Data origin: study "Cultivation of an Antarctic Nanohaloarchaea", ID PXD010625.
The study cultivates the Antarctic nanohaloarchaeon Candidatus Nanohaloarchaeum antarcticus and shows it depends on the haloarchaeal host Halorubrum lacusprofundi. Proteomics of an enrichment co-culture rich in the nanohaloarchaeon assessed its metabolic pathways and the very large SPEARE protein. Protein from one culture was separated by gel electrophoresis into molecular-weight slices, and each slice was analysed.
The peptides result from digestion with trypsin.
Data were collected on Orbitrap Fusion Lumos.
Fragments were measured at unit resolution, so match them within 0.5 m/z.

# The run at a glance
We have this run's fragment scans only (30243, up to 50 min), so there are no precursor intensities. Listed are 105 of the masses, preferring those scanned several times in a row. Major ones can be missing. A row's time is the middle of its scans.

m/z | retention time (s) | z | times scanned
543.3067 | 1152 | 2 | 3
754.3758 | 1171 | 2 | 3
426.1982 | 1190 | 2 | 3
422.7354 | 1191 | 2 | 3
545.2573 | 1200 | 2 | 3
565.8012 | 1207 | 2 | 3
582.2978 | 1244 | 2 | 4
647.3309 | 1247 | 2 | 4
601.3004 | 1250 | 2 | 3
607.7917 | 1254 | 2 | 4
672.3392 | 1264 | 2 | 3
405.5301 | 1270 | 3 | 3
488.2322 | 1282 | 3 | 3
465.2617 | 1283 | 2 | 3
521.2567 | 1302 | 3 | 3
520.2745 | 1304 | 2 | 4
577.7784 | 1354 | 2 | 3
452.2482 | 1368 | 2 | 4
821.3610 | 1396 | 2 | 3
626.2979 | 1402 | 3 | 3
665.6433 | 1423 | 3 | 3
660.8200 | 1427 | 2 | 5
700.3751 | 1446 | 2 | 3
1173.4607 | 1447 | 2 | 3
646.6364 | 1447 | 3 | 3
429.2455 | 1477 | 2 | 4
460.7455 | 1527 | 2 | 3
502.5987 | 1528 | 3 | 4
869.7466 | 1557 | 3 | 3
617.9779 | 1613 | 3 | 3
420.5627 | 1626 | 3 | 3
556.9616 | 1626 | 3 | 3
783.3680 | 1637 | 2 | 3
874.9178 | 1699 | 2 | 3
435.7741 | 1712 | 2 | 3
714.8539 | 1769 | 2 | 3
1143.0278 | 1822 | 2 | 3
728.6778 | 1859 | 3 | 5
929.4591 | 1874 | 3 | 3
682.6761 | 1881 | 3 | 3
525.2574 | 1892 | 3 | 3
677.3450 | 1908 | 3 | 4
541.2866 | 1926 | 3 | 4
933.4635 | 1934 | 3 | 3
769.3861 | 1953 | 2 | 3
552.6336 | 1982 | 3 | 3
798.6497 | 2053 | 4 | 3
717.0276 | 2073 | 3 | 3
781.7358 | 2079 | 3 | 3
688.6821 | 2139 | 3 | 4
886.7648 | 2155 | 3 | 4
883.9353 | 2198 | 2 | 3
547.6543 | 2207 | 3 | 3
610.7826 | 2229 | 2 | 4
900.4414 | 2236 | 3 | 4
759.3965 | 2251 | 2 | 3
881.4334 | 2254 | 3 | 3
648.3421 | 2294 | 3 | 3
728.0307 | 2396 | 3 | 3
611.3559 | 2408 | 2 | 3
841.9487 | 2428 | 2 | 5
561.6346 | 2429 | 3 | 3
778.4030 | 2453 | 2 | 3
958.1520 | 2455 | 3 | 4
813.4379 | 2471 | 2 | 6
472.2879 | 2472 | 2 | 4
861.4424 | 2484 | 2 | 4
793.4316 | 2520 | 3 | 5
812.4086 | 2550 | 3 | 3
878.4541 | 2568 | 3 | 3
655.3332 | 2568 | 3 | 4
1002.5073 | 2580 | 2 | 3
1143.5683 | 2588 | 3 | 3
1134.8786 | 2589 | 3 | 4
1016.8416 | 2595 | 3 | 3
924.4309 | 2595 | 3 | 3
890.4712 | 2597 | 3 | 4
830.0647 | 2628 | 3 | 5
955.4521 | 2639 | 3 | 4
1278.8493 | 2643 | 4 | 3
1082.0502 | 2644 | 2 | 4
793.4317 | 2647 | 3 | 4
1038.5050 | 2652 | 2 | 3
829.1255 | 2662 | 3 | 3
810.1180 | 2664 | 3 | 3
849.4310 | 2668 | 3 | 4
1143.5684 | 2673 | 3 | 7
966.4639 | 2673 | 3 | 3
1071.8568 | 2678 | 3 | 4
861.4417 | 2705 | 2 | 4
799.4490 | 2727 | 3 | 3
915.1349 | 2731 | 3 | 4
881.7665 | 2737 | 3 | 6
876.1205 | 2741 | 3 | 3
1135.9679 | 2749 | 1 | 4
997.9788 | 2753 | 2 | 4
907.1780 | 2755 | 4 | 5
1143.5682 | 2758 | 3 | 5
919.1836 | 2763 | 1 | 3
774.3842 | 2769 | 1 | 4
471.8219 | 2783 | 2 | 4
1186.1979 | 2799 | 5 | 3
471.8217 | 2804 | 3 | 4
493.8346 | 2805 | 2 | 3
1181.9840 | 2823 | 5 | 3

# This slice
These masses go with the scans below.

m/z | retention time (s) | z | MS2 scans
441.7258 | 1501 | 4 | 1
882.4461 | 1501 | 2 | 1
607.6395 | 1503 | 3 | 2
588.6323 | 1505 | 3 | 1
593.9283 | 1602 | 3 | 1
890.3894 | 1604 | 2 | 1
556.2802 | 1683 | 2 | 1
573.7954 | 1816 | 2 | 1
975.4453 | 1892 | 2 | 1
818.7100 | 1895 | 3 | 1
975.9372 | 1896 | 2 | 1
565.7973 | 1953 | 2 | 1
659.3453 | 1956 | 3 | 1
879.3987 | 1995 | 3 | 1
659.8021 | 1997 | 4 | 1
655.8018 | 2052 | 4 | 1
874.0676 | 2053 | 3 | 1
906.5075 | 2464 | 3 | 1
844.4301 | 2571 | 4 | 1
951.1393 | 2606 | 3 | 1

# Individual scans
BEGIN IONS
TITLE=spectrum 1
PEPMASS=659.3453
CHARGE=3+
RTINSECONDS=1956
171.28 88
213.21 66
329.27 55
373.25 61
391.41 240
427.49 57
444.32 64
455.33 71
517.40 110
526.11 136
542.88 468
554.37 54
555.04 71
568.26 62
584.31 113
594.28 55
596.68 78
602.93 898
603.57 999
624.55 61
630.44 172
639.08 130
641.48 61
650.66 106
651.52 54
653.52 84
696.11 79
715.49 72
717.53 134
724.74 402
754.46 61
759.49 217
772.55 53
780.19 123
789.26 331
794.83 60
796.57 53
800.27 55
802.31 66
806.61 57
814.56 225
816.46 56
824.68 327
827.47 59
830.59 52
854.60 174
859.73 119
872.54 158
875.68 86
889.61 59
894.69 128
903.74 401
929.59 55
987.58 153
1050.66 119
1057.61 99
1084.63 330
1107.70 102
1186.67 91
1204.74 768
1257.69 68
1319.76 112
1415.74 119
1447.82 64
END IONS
Peak annotations: {"b2": 171.28, "b4": 329.27, "y3-H2O": 373.25, "y3": 391.41, "y9^2+": 526.11, "y10^2+": 554.37, "b7-H2O": 568.26, "y11^2+": 602.93, "b14^2+": 630.44, "precursor-H2O^3+": 653.52, "y13^2+": 696.11, "y14-H2O^2+": 715.49, "y6": 717.53, "y14^2+": 724.74, "b9-H2O": 754.46, "b9": 772.55, "y15-H2O^2+": 780.19, "y15^2+": 789.26, "y16^2+": 824.68, "y7": 854.60, "y18-H2O^2+": 894.69, "y18^2+": 903.74, "y9": 1050.66, "y10": 1107.70, "y11": 1204.74, "y12": 1319.76, "y14": 1447.82}
Interpretation: AVGTAEGADPGPVHLNVPFK, probability 0.99

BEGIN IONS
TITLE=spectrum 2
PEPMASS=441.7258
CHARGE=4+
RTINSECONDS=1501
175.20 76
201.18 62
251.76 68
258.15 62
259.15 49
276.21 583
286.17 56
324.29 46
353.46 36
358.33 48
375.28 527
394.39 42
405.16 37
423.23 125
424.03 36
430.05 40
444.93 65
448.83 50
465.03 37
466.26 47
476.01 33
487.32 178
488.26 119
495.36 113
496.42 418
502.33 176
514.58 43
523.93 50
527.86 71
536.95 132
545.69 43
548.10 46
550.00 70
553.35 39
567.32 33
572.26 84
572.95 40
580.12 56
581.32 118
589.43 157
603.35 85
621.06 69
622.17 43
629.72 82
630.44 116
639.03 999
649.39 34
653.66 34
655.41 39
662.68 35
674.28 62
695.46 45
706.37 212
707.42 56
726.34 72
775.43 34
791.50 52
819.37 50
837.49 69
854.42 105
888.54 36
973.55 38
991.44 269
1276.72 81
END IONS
Peak annotations: {"y1": 175.20, "y2": 276.21, "b2": 286.17, "y3": 375.28, "b3": 423.23, "b3 13C": 424.03, "b7^2+": 444.93, "b8^2+": 495.36, "b9-H2O^2+": 536.95, "b9^2+": 545.69, "b10-H2O^2+ or y10^2+": 572.26, "b10^2+": 581.32, "y5": 603.35, "b11-H2O^2+": 629.72, "b11^2+": 639.03, "b12^2+": 695.46, "y7": 775.43, "b7": 888.54, "b11": 1276.72}
Interpretation: VWHQAEHTTADLVTR, probability 0.99

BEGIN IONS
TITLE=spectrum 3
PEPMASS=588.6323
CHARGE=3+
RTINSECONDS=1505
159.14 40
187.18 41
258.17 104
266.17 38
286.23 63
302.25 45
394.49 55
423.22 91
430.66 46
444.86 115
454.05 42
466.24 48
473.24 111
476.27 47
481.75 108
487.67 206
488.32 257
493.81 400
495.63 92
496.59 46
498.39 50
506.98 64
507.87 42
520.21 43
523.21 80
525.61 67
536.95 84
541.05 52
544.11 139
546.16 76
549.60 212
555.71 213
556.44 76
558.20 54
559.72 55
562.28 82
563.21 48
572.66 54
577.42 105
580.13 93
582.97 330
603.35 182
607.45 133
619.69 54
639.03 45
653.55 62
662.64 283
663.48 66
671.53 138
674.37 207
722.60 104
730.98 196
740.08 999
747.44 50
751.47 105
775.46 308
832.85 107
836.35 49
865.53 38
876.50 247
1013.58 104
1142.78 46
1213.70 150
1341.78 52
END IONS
The same neutral mass as scan 2, in a different charge state and at about the same time. Shared peaks include that scan's b2, b3, b7^2+, b8^2+, b11^2+, y5 and y7.
Peak annotations: {"imm(W)": 159.14, "a2 or y2-H2O": 258.17, "b2": 286.23, "y5^2+": 302.25, "b3": 423.22, "b7^2+": 444.86, "y4": 488.32, "y13^3+": 493.81, "b8^2+": 495.63, "y9-H2O^2+": 498.39, "a4": 523.21, "b9-H2O^2+": 536.95, "y14^3+": 555.71, "precursor-H2O^3+": 582.97, "y5": 603.35, "y11^2+": 607.45, "b11^2+": 639.03, "y12^2+": 671.53, "y6": 674.37, "y13-H2O^2+": 730.98, "y13^2+": 740.08, "b6": 751.47, "y7": 775.46, "y14^2+": 832.85, "y8": 876.50, "y9": 1013.58, "y11": 1213.70, "y12": 1341.78}
Interpretation: VWHQAEHTTADLVTR, probability 0.99

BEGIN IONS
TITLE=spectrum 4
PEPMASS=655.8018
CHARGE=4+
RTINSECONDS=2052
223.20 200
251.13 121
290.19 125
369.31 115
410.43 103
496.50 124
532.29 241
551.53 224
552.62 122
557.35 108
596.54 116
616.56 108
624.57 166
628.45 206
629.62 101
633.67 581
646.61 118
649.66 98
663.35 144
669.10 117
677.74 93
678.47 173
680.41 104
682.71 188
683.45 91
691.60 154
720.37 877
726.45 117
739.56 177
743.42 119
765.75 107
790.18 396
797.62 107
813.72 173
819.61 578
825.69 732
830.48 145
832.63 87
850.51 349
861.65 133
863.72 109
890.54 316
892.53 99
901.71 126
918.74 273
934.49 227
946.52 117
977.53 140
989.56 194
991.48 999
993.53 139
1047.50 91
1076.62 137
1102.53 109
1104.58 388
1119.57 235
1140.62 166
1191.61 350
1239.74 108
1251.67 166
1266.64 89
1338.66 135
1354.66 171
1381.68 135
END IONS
Peak annotations: {"a2": 223.20, "b2": 251.13, "b3-H2O": 290.19, "y3": 369.31, "y7^2+": 410.43, "y9^2+": 496.50, "y4": 532.29, "y11^2+": 633.67, "y5": 663.35, "b12-H2O^2+": 669.10, "b12^2+": 677.74, "y12^2+": 691.60, "y6": 720.37, "y7": 819.61, "a8": 850.51, "b16-H2O^2+": 892.53, "b16^2+": 901.71, "y8": 934.49, "y9": 991.48, "b9": 993.53, "y10-NH3": 1102.53, "y10": 1119.57, "b10": 1140.62, "b11": 1239.74, "y11": 1266.64, "b12": 1354.66, "y12": 1381.68}
Interpretation: YSGTAERLDFVDFQGDVGMYGHR, probability 0.99

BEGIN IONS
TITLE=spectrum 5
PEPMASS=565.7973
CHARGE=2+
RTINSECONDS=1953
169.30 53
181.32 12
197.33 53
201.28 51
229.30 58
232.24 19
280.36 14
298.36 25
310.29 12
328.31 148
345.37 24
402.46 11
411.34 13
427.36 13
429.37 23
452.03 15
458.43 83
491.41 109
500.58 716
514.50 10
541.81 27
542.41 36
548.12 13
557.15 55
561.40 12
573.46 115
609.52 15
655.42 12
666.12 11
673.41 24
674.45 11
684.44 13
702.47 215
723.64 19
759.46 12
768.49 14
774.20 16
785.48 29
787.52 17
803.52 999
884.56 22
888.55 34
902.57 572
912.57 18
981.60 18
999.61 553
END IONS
Peak annotations: {"a2": 201.28, "b2": 229.30, "y2": 232.24, "b3": 328.31, "y3": 345.37, "b4": 429.37, "y4": 458.43, "y9-H2O^2+": 491.41, "y9^2+": 500.58, "precursor-H2O^2+": 557.15, "y5": 573.46, "b6": 673.41, "b6 13C": 674.45, "y6": 702.47, "y7-H2O": 785.48, "y7": 803.52, "y8-H2O": 884.56, "y8": 902.57, "y9": 999.61}
Interpretation: MPVTEDLLGR, probability 0.99

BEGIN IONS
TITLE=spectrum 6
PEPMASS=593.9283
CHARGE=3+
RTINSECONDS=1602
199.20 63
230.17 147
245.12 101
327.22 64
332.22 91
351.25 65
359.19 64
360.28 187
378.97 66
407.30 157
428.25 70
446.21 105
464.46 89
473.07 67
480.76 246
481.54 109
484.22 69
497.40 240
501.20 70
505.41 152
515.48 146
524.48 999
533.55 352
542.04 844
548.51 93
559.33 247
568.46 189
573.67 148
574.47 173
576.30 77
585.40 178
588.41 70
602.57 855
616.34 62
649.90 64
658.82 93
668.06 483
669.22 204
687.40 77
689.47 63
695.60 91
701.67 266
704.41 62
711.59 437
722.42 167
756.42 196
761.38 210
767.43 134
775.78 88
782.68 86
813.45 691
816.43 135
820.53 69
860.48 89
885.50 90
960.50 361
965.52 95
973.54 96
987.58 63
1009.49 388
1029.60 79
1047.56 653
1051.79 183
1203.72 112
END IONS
Peak annotations: {"b3": 230.17, "b4": 359.19, "y4": 360.28, "y8^2+": 378.97, "y9^2+": 407.30, "b5-H2O": 428.25, "b5": 446.21, "y10^2+": 480.76, "b10^2+": 484.22, "y5": 497.40, "y11-H2O^2+": 515.48, "y11^2+": 524.48, "b6-H2O": 559.33, "y6": 568.46, "y12^2+": 573.67, "y13^2+": 602.57, "b7-H2O": 616.34, "y14-H2O^2+": 658.82, "y14^2+": 668.06, "y15^2+": 711.59, "y8": 756.42, "y16^2+": 775.78, "y9": 813.45, "b9": 820.53, "y10": 960.50, "y11-H2O": 1029.60, "y11": 1047.56, "y13": 1203.72}
Interpretation: GGDESMGVSFGSTAHGAGR, probability 0.99

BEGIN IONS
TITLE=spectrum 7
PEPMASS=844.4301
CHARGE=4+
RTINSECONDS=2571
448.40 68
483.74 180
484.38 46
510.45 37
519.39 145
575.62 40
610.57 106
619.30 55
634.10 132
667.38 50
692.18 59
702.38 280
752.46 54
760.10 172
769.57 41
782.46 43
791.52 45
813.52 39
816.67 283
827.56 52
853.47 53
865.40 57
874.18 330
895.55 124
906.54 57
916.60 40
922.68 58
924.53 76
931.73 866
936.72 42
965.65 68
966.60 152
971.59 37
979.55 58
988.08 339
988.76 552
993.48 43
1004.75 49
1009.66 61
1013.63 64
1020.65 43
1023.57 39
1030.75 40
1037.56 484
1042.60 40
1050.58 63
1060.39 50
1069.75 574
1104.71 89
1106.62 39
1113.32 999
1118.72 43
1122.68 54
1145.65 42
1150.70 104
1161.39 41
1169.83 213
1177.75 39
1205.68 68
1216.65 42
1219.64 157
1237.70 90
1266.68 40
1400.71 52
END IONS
Peak annotations: {"b9^2+": 448.40, "b10^2+": 483.74, "b11^2+": 519.39, "b13-H2O^2+ or b6": 610.57, "y13^2+": 702.38, "y14^2+": 760.10, "y15^2+": 816.67, "y16^2+": 874.18, "b9": 895.55, "y17^2+": 931.73, "b10": 966.60, "y18^2+": 988.08, "b11-NH3": 1020.65, "b11": 1037.56, "y19^2+": 1069.75, "y20^2+": 1113.32, "a12": 1122.68, "y10-NH3": 1145.65, "b12": 1150.70, "y21^2+": 1169.83, "y11-NH3": 1216.65, "b13-H2O": 1219.64, "b13": 1237.70, "b14": 1400.71}
Interpretation: LGDARPVADAALSYLDDLDAVASVEVC(+57.02)GSIRR, probability 0.90

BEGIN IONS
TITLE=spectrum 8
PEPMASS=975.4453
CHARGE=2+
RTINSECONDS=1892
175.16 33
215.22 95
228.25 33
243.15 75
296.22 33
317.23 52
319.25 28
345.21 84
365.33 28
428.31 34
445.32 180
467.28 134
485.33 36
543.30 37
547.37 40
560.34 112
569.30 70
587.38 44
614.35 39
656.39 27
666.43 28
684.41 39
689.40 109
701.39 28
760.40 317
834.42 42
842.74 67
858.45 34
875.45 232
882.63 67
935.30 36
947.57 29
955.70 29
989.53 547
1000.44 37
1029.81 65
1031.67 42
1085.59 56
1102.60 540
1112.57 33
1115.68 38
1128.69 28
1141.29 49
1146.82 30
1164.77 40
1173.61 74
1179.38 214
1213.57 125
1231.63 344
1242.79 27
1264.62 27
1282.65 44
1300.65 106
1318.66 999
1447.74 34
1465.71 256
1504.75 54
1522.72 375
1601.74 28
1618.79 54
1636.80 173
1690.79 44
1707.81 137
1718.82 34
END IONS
Peak annotations: {"y1": 175.16, "a2": 215.22, "y2-H2O": 228.25, "b2": 243.15, "b3-H2O": 296.22, "y3": 317.23, "y4": 445.32, "b5-H2O": 467.28, "b5": 485.33, "y5-NH3": 543.30, "y5": 560.34, "b6-H2O": 614.35, "y6": 689.40, "b7-H2O": 701.39, "y7": 760.40, "y8-NH3": 858.45, "y8": 875.45, "y9": 989.53, "y10-NH3": 1085.59, "y10": 1102.60, "b11-NH3": 1173.61, "y11-H2O": 1213.57, "y11": 1231.63, "y12-H2O": 1300.65, "y12": 1318.66, "y13-H2O": 1447.74, "y13": 1465.71, "y14-H2O": 1504.75, "y14": 1522.72, "y15-H2O": 1618.79, "y15": 1636.80, "y16-NH3": 1690.79, "y16": 1707.81}
Interpretation: EIANGFSELNDAEDQAAR, probability 0.99

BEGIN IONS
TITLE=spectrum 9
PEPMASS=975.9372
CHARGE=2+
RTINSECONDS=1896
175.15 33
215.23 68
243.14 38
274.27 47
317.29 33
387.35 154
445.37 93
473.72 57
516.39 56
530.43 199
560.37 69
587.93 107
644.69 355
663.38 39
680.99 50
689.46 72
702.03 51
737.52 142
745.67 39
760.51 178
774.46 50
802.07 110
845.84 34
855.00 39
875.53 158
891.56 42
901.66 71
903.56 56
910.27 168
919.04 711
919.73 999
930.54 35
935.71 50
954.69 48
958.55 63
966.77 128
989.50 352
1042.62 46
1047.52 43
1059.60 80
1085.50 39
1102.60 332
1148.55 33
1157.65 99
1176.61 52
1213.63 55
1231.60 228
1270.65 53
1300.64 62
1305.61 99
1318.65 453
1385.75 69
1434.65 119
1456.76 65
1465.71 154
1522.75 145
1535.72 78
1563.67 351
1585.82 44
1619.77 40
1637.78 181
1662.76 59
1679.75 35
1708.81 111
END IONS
Compared with scan 8, the neutral mass is about 0.98 Da heavier. Recurring here: that scan's y7, y8, y9, y10, y11, y12, y13 and y14.
Peak annotations: {"y1": 175.15, "a2": 215.23, "b2": 243.14, "y3": 317.29, "y4": 445.37, "y5": 560.37, "y6": 689.46, "y7": 760.51, "y16^2+": 855.00, "y8": 875.53, "precursor-H2O^2+": 966.77, "y9": 989.50, "b10-NH3": 1059.60, "y10-NH3": 1085.50, "y10": 1102.60, "y11-H2O": 1213.63, "y11": 1231.60, "y12-H2O": 1300.64, "y12": 1318.65, "y13": 1465.71, "y14": 1522.75, "y15-H2O": 1619.77, "y15": 1637.78, "y16": 1708.81}
Interpretation: EIAN(+0.98)GFSELNDAEDQAAR, probability 0.90

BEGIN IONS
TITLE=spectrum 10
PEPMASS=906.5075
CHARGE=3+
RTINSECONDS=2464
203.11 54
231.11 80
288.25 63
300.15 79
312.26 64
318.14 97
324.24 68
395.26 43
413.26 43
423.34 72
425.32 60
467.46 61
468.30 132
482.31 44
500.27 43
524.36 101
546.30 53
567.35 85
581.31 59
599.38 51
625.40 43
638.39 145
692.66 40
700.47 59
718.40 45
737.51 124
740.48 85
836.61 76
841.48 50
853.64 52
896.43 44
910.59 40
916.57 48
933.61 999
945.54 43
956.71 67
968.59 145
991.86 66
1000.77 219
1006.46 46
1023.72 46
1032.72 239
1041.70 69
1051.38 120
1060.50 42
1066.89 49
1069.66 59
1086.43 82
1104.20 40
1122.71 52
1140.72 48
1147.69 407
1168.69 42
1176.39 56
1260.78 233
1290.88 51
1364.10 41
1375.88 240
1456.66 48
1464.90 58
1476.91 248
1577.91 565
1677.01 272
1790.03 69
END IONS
Peak annotations: {"a2": 203.11, "b2": 231.11, "b3-H2O": 300.15, "y2": 312.26, "b3": 318.14, "b4-H2O": 413.26, "y9^2+": 467.46, "y4": 468.30, "b5-H2O": 500.27, "y5": 567.35, "b6-H2O": 599.38, "y6": 638.39, "b7-H2O": 700.47, "b7": 718.40, "y7": 737.51, "y8": 836.61, "b9-H2O": 910.59, "y9-NH3": 916.57, "y9": 933.61, "y19^2+": 1000.77, "y10": 1032.72, "b10": 1041.70, "y20^2+": 1051.38, "b11-H2O": 1122.71, "b11": 1140.72, "y11": 1147.69, "y12": 1260.78, "y13": 1375.88, "y14": 1476.91, "y15": 1577.91, "y16": 1677.01, "y17": 1790.03}
Interpretation: TESLSVTPLLVTTDIDVPVVAVGVHR, probability 0.99

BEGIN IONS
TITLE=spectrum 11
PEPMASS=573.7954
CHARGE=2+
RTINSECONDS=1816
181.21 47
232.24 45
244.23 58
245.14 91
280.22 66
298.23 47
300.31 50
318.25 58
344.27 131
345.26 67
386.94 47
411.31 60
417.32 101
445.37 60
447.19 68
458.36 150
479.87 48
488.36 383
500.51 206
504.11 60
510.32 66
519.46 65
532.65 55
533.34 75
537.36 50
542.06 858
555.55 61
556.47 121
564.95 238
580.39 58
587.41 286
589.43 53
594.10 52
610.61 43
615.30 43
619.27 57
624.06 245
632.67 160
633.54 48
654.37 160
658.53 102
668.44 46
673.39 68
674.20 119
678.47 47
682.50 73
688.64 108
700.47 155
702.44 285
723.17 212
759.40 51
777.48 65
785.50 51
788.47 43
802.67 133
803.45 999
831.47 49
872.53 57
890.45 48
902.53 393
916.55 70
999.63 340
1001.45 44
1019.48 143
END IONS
Relative to scan 5, the neutral mass is about 16.00 Da heavier. The peaks in common include that scan's y2, y3, y4, y6, y7, y8, y9 and y9^2+. Moved by the same mass: scan 5's b2 to 245.14, b3 to 344.27, b4 to 445.37.
Peak annotations: {"y2": 232.24, "b2": 245.14, "b3": 344.27, "y3": 345.26, "a4": 417.32, "b4": 445.37, "y4": 458.36, "y9^2+": 500.51, "precursor-H2O^2+": 564.95, "y6": 702.44, "y7-H2O": 785.50, "y7": 803.45, "y8": 902.53, "y9": 999.63}
Interpretation: M(+15.99)PVTEDLLGR, probability 0.99

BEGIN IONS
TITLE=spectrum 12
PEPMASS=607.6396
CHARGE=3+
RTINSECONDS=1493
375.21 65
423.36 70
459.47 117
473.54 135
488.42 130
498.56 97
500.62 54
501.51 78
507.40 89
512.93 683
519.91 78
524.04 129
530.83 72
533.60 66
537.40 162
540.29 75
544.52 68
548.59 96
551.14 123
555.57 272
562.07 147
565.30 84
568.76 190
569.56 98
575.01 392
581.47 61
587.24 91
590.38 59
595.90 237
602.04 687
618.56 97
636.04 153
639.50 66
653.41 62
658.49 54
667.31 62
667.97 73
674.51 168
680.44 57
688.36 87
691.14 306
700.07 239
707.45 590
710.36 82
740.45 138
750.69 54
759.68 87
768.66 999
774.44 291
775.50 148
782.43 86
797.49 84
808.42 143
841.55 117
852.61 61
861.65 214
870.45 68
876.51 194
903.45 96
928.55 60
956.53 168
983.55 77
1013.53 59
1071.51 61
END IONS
Relative to scan 3, the neutral mass is about 57.02 Da heavier. Shared peaks include that scan's b3, y4, y6, y8 and y9. Shifted by that mass, divided by the ion's charge: that scan's b6 to 808.42, b7^2+ to 473.54, b8^2+ to 524.04, b11^2+ to 667.31, y11^2+ to 636.04.
Peak annotations: {"y3": 375.21, "b3": 423.36, "b7^2+": 473.54, "y4": 488.42, "y9^2+": 507.40, "y13^3+": 512.93, "b8^2+": 524.04, "b9-H2O^2+": 565.30, "precursor-H2O^3+": 602.04, "y11^2+": 636.04, "b11-H2O^2+": 658.49, "b11^2+": 667.31, "y6": 674.51, "y12-H2O^2+": 691.14, "y12^2+": 700.07, "y13^2+": 768.66, "b6": 808.42, "y14-H2O^2+": 852.61, "y14^2+": 861.65, "y8": 876.51, "y9": 1013.53}
Interpretation: VWHQAE(+57.02)HTTADLVTR, probability 0.70

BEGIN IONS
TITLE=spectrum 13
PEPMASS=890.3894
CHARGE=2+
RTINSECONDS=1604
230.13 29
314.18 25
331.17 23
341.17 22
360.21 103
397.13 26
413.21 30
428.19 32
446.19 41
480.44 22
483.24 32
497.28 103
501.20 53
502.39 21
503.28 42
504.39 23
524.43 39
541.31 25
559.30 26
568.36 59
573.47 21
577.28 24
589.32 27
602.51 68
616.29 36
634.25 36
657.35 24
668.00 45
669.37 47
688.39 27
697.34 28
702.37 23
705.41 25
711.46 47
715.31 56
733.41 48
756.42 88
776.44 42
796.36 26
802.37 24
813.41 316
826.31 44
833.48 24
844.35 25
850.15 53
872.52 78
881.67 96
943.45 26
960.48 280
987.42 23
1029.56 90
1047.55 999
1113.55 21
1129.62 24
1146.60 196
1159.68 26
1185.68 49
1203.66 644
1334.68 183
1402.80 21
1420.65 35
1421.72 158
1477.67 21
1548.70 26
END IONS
Same neutral mass as scan 6, at another charge and at about the same time. Shared peaks include scan 6's y8, y9, y10, y11, y11^2+, y13, y13^2+ and y14^2+.
Peak annotations: {"b3": 230.13, "a4": 331.17, "b4-H2O": 341.17, "y4": 360.21, "b5-H2O": 428.19, "b5": 446.19, "y5": 497.28, "y11^2+": 524.43, "b6-H2O": 559.30, "y6": 568.36, "b6": 577.28, "y13^2+": 602.51, "b7-H2O": 616.29, "b7": 634.25, "y14^2+": 668.00, "y7": 669.37, "a8": 705.41, "b8-H2O": 715.31, "b8": 733.41, "y8": 756.42, "y9-NH3": 796.36, "b9-H2O": 802.37, "y9": 813.41, "y17^2+": 833.48, "precursor-H2O^2+": 881.67, "y10-NH3": 943.45, "y10": 960.48, "y11-H2O": 1029.56, "y11": 1047.55, "y12-NH3": 1129.62, "y12": 1146.60, "y13-H2O": 1185.68, "y13": 1203.66, "y14": 1334.68, "b15": 1420.65, "y15": 1421.72, "b16": 1477.67, "b17": 1548.70}
Interpretation: GGDESMGVSFGSTAHGAGR, probability 0.99

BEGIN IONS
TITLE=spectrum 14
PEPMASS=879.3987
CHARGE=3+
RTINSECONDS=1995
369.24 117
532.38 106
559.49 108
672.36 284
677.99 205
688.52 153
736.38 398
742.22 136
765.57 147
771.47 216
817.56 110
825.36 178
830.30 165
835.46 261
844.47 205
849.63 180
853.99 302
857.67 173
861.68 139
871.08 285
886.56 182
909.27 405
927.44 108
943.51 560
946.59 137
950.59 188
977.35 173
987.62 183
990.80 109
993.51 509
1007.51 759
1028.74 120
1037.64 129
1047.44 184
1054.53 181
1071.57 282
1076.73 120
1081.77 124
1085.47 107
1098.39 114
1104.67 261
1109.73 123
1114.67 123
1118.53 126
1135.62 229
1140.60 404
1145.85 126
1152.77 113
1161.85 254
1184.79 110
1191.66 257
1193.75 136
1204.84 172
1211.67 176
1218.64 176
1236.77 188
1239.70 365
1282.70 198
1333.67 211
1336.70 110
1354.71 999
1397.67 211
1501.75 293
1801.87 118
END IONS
Relative to scan 4, the neutral mass is about 16.00 Da heavier. Recurring here: scan 4's b9, b10, b11, b12, b12^2+, y3 and y4. Moved by the same mass: scan 4's y6 to 736.38, y7 to 835.46, y8 to 950.59, y9 to 1007.51, y10 to 1135.62.
Peak annotations: {"y3": 369.24, "y4": 532.38, "b12^2+": 677.99, "y6": 736.38, "b7": 765.57, "y22^3+": 825.36, "y7": 835.46, "y15-H2O^2+": 871.08, "y16-H2O^2+": 927.44, "y8": 950.59, "b9": 993.51, "y9": 1007.51, "y19^2+": 1114.67, "y10-NH3": 1118.53, "y10": 1135.62, "b10": 1140.60, "y21-H2O^2+": 1184.79, "y21^2+": 1193.75, "b11": 1239.70, "y11": 1282.70, "b12-H2O": 1336.70, "b12": 1354.71, "y12": 1397.67, "b13": 1501.75, "b16": 1801.87}
Interpretation: YSGTAERLDFVDFQGDVGM(+15.99)YGHR, probability 0.99

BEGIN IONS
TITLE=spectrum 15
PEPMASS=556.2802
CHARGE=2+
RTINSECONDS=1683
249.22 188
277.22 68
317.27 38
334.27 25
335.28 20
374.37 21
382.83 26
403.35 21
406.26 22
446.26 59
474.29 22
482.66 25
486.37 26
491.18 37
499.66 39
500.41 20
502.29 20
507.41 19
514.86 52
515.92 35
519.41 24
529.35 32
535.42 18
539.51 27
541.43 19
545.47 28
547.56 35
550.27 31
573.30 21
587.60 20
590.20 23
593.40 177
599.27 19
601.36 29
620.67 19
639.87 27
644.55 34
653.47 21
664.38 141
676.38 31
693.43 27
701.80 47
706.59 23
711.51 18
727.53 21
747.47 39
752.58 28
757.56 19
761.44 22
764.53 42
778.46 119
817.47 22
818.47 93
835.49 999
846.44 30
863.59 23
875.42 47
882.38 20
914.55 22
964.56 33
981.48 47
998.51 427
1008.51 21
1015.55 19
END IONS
Peak annotations: {"a2": 249.22, "b2": 277.22, "y3": 317.27, "b3": 334.27, "y4": 446.26, "b5-NH3": 502.29, "b5": 519.41, "y5": 593.40, "y6": 664.38, "y7-NH3": 761.44, "y7": 778.46, "y8-H2O": 817.47, "y8-NH3": 818.47, "y8": 835.49, "y9-NH3": 981.48, "y9": 998.51}
Interpretation: IYGNAFEAAR, probability 0.99

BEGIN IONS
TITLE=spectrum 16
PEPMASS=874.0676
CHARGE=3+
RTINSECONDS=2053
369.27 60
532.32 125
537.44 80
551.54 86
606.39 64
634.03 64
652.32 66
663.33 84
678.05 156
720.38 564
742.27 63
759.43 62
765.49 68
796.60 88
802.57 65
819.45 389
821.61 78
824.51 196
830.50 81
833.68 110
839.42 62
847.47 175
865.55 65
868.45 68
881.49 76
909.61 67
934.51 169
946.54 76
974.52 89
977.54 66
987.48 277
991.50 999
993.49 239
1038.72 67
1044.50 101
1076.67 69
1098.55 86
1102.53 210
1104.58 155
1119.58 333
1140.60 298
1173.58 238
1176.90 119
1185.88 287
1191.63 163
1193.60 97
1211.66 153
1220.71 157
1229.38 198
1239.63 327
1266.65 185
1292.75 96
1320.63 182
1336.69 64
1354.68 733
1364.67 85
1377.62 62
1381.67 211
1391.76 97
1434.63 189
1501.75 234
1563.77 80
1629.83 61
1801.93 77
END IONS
Same neutral mass as scan 4, at another charge and at about the same time. The peaks in common include scan 4's y6, y7, y8, y9, y10, y11, y11^2+ and y12.
Peak annotations: {"y3": 369.27, "y4": 532.32, "y11^2+": 634.03, "y5": 663.33, "b12^2+": 678.05, "y6": 720.38, "b7": 765.49, "y7-NH3": 802.57, "y7": 819.45, "precursor-H2O^3+": 868.45, "y8": 934.51, "y9-NH3": 974.52, "y9": 991.50, "b9": 993.49, "y10-NH3": 1102.53, "y10": 1119.58, "b10": 1140.60, "y21^2+": 1185.88, "y22^2+": 1229.38, "b11": 1239.63, "y11": 1266.65, "b12-H2O": 1336.69, "b12": 1354.68, "y12-NH3": 1364.67, "y12": 1381.67, "b13": 1501.75, "b14": 1629.83, "b16": 1801.93}
Interpretation: YSGTAERLDFVDFQGDVGMYGHR, probability 0.99

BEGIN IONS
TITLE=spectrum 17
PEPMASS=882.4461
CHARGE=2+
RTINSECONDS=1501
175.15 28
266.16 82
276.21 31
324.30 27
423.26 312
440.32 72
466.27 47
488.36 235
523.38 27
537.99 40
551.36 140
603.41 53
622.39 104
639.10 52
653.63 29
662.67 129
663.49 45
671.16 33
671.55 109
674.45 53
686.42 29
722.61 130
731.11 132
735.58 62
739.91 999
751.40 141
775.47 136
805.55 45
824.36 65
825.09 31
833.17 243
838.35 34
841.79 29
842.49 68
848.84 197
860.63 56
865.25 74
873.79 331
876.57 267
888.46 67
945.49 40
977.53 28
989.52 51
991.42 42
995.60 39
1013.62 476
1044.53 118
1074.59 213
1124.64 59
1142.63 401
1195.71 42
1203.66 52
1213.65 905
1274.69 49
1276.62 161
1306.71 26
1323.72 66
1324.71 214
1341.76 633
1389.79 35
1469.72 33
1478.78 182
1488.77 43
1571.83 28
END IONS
Same neutral mass as scan 3, in a different charge state and at about the same time. Recurring here: scan 3's y7, y8, y9, y11, y12, y12^2+, y13^2+ and y14^2+.
Peak annotations: {"y1": 175.15, "y2": 276.21, "b3": 423.26, "y4": 488.36, "a4": 523.38, "b4": 551.36, "y5": 603.41, "b5": 622.39, "y12-H2O^2+": 662.67, "y12^2+": 671.55, "y6": 674.45, "y13-H2O^2+": 731.11, "y13^2+": 739.91, "b6": 751.40, "y7": 775.47, "y14^2+": 833.17, "precursor-H2O^2+": 873.79, "y8": 876.57, "b7": 888.46, "b8": 989.52, "y9-H2O": 995.60, "y9": 1013.62, "y10-H2O": 1124.64, "y10": 1142.63, "y11-H2O": 1195.71, "y11": 1213.65, "b11": 1276.62, "y12-H2O": 1323.72, "y12-NH3": 1324.71, "y12": 1341.76, "b12": 1389.79, "y13": 1478.78, "b13": 1488.77, "b14-H2O": 1571.83}
Interpretation: VWHQAEHTTADLVTR, probability 0.99

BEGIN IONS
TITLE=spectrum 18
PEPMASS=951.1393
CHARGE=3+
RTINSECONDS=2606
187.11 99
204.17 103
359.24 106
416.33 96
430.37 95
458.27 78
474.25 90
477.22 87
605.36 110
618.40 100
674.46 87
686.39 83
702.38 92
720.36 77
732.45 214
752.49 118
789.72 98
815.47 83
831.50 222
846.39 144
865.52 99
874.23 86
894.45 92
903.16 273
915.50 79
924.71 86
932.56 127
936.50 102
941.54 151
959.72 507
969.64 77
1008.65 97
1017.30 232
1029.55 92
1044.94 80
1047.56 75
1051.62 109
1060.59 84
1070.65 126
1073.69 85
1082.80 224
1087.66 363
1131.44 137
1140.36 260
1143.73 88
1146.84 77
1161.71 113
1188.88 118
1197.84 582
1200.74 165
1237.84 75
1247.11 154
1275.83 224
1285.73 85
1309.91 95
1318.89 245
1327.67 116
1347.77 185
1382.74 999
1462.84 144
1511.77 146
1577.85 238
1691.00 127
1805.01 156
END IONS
Peak annotations: {"y2-NH3 or a2": 187.11, "y2": 204.17, "b4": 359.24, "y4": 416.33, "b5": 458.27, "y6": 618.40, "y12^2+": 674.46, "b13-H2O^2+": 686.39, "y7": 732.45, "y14^2+": 789.72, "y8": 831.50, "y15^2+": 846.39, "y16^2+": 903.16, "y9-H2O": 941.54, "y17^2+ or y9": 959.72, "y18^2+": 1017.30, "b10-H2O": 1029.55, "b10": 1047.56, "b19-H2O^2+": 1051.62, "b19^2+": 1060.59, "y10-NH3": 1070.65, "y19-H2O^2+": 1073.69, "y19^2+": 1082.80, "y10": 1087.66, "y20^2+": 1140.36, "y21^2+": 1197.84, "y11": 1200.74, "y22^2+": 1247.11, "y23^2+": 1275.83, "y12": 1347.77, "y13": 1462.84, "y14": 1577.85, "y15": 1691.00, "y16": 1805.01}
Interpretation: LTSGVDDMDLNLDDFIQKVNSDLVGK, probability 0.99

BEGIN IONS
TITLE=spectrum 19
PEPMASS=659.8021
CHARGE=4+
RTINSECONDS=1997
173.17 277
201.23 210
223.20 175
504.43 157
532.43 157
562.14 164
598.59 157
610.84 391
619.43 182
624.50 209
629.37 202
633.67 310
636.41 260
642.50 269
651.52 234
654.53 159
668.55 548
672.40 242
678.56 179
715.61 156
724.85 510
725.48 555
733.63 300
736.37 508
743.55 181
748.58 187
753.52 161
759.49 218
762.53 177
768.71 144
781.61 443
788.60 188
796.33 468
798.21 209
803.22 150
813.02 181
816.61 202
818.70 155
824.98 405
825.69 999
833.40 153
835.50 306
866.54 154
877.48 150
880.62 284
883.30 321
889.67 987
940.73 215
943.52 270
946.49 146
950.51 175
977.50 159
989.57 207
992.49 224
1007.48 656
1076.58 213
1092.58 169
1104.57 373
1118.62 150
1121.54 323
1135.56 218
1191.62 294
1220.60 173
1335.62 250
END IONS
The same neutral mass as scan 14, in a different charge state and at about the same time. Shared peaks include that scan's y4, y6, y7, y8, y9 and y10.
Peak annotations: {"a2": 223.20, "y9^2+": 504.43, "y4": 532.43, "y6": 736.37, "y21^3+": 796.33, "y7": 835.50, "y8": 950.51, "y9": 1007.48, "y10": 1135.56}
Interpretation: YSGTAERLDFVDFQGDVGM(+15.99)YGHR, probability 0.99

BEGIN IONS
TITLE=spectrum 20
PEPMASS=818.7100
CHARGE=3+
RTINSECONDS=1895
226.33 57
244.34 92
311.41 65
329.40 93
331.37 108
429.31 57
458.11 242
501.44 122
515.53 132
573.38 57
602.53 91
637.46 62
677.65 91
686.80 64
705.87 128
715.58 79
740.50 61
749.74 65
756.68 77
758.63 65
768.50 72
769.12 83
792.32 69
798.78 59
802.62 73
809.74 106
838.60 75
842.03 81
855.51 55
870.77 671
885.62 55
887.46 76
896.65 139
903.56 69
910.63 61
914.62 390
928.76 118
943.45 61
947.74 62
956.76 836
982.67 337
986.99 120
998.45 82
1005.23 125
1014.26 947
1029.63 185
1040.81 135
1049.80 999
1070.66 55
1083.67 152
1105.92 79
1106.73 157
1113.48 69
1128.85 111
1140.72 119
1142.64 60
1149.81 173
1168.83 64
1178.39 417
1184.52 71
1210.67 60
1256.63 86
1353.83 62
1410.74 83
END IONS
Peak annotations: {"b3-H2O": 226.33, "b3": 244.34, "a4": 329.40, "y2": 331.37, "y9^2+": 458.11, "y10^2+ or a6": 515.53, "y12^2+": 637.46, "y13^2+": 686.80, "b8": 715.58, "y14^2+": 768.50, "y15^2+": 842.03, "y16^2+": 870.77, "y9-H2O": 896.65, "y9": 914.62, "y18^2+": 956.76, "b21^2+ or y19-H2O^2+": 1005.23, "y19^2+": 1014.26, "y10": 1029.63, "y20-H2O^2+": 1040.81, "y20^2+": 1049.80, "b23^2+ or y22-H2O^2+": 1140.72, "y22^2+": 1149.81, "y23^2+": 1178.39, "y12-NH3": 1256.63}
Interpretation: VGSLADGDGFYVEDDGPGISGDRR, probability 0.99

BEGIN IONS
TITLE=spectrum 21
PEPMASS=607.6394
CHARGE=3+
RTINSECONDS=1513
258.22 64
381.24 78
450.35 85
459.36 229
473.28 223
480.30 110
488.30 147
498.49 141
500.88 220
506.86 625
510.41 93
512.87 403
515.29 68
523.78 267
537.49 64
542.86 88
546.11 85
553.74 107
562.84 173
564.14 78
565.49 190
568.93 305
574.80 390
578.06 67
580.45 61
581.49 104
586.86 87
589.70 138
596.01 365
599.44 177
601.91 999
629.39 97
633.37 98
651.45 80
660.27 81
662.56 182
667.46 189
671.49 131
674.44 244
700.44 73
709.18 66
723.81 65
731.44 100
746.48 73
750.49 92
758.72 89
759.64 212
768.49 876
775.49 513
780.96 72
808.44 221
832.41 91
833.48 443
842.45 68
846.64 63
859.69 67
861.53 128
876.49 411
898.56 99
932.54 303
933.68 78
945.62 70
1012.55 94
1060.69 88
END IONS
Compared with scan 17, this peptide measures about 57.02 Da heavier. Shared peaks include scan 17's y4, y6, y7, y8 and y12^2+. Shifted by that mass, divided by the ion's charge: that scan's b3 to 480.30, b6 to 808.44, b7 to 945.62, y13^2+ to 768.49, y14^2+ to 861.53.
Peak annotations: {"b7^2+": 473.28, "b3": 480.30, "y4": 488.30, "y9-H2O^2+": 498.49, "y13^3+": 512.87, "b8^2+": 523.78, "y10-H2O^2+": 562.84, "b9-H2O^2+": 565.49, "precursor-H2O^3+": 601.91, "a5": 651.45, "y12-H2O^2+": 662.56, "b11^2+": 667.46, "y12^2+": 671.49, "y6": 674.44, "b12^2+": 723.81, "y13^2+": 768.49, "y7": 775.49, "b6": 808.44, "y14^2+": 861.53, "y8": 876.49, "b7": 945.62}
Interpretation: VWH(+57.02)QAEHTTADLVTR, probability 0.85

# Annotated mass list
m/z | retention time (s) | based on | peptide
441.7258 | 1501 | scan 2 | VWHQAEHTTADLVTR
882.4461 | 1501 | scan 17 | VWHQAEHTTADLVTR
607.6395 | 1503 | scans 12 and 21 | VWH(+57.02)QAEHTTADLVTR
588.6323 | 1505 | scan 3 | VWHQAEHTTADLVTR
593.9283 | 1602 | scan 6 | GGDESMGVSFGSTAHGAGR
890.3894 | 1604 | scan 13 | GGDESMGVSFGSTAHGAGR
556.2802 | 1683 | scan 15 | IYGNAFEAAR
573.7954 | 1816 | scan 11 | M(+15.99)PVTEDLLGR
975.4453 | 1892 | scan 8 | EIANGFSELNDAEDQAAR
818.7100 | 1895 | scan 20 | VGSLADGDGFYVEDDGPGISGDRR
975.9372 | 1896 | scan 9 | EIAN(+0.98)GFSELNDAEDQAAR
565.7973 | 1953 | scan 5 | MPVTEDLLGR
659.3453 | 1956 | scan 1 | AVGTAEGADPGPVHLNVPFK
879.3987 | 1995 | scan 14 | YSGTAERLDFVDFQGDVGM(+15.99)YGHR
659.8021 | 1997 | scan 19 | YSGTAERLDFVDFQGDVGM(+15.99)YGHR
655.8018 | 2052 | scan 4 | YSGTAERLDFVDFQGDVGMYGHR
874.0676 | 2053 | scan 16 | YSGTAERLDFVDFQGDVGMYGHR
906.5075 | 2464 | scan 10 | TESLSVTPLLVTTDIDVPVVAVGVHR
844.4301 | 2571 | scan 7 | LGDARPVADAALSYLDDLDAVASVEVC(+57.02)GSIRR
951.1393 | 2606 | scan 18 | LTSGVDDMDLNLDDFIQKVNSDLVGK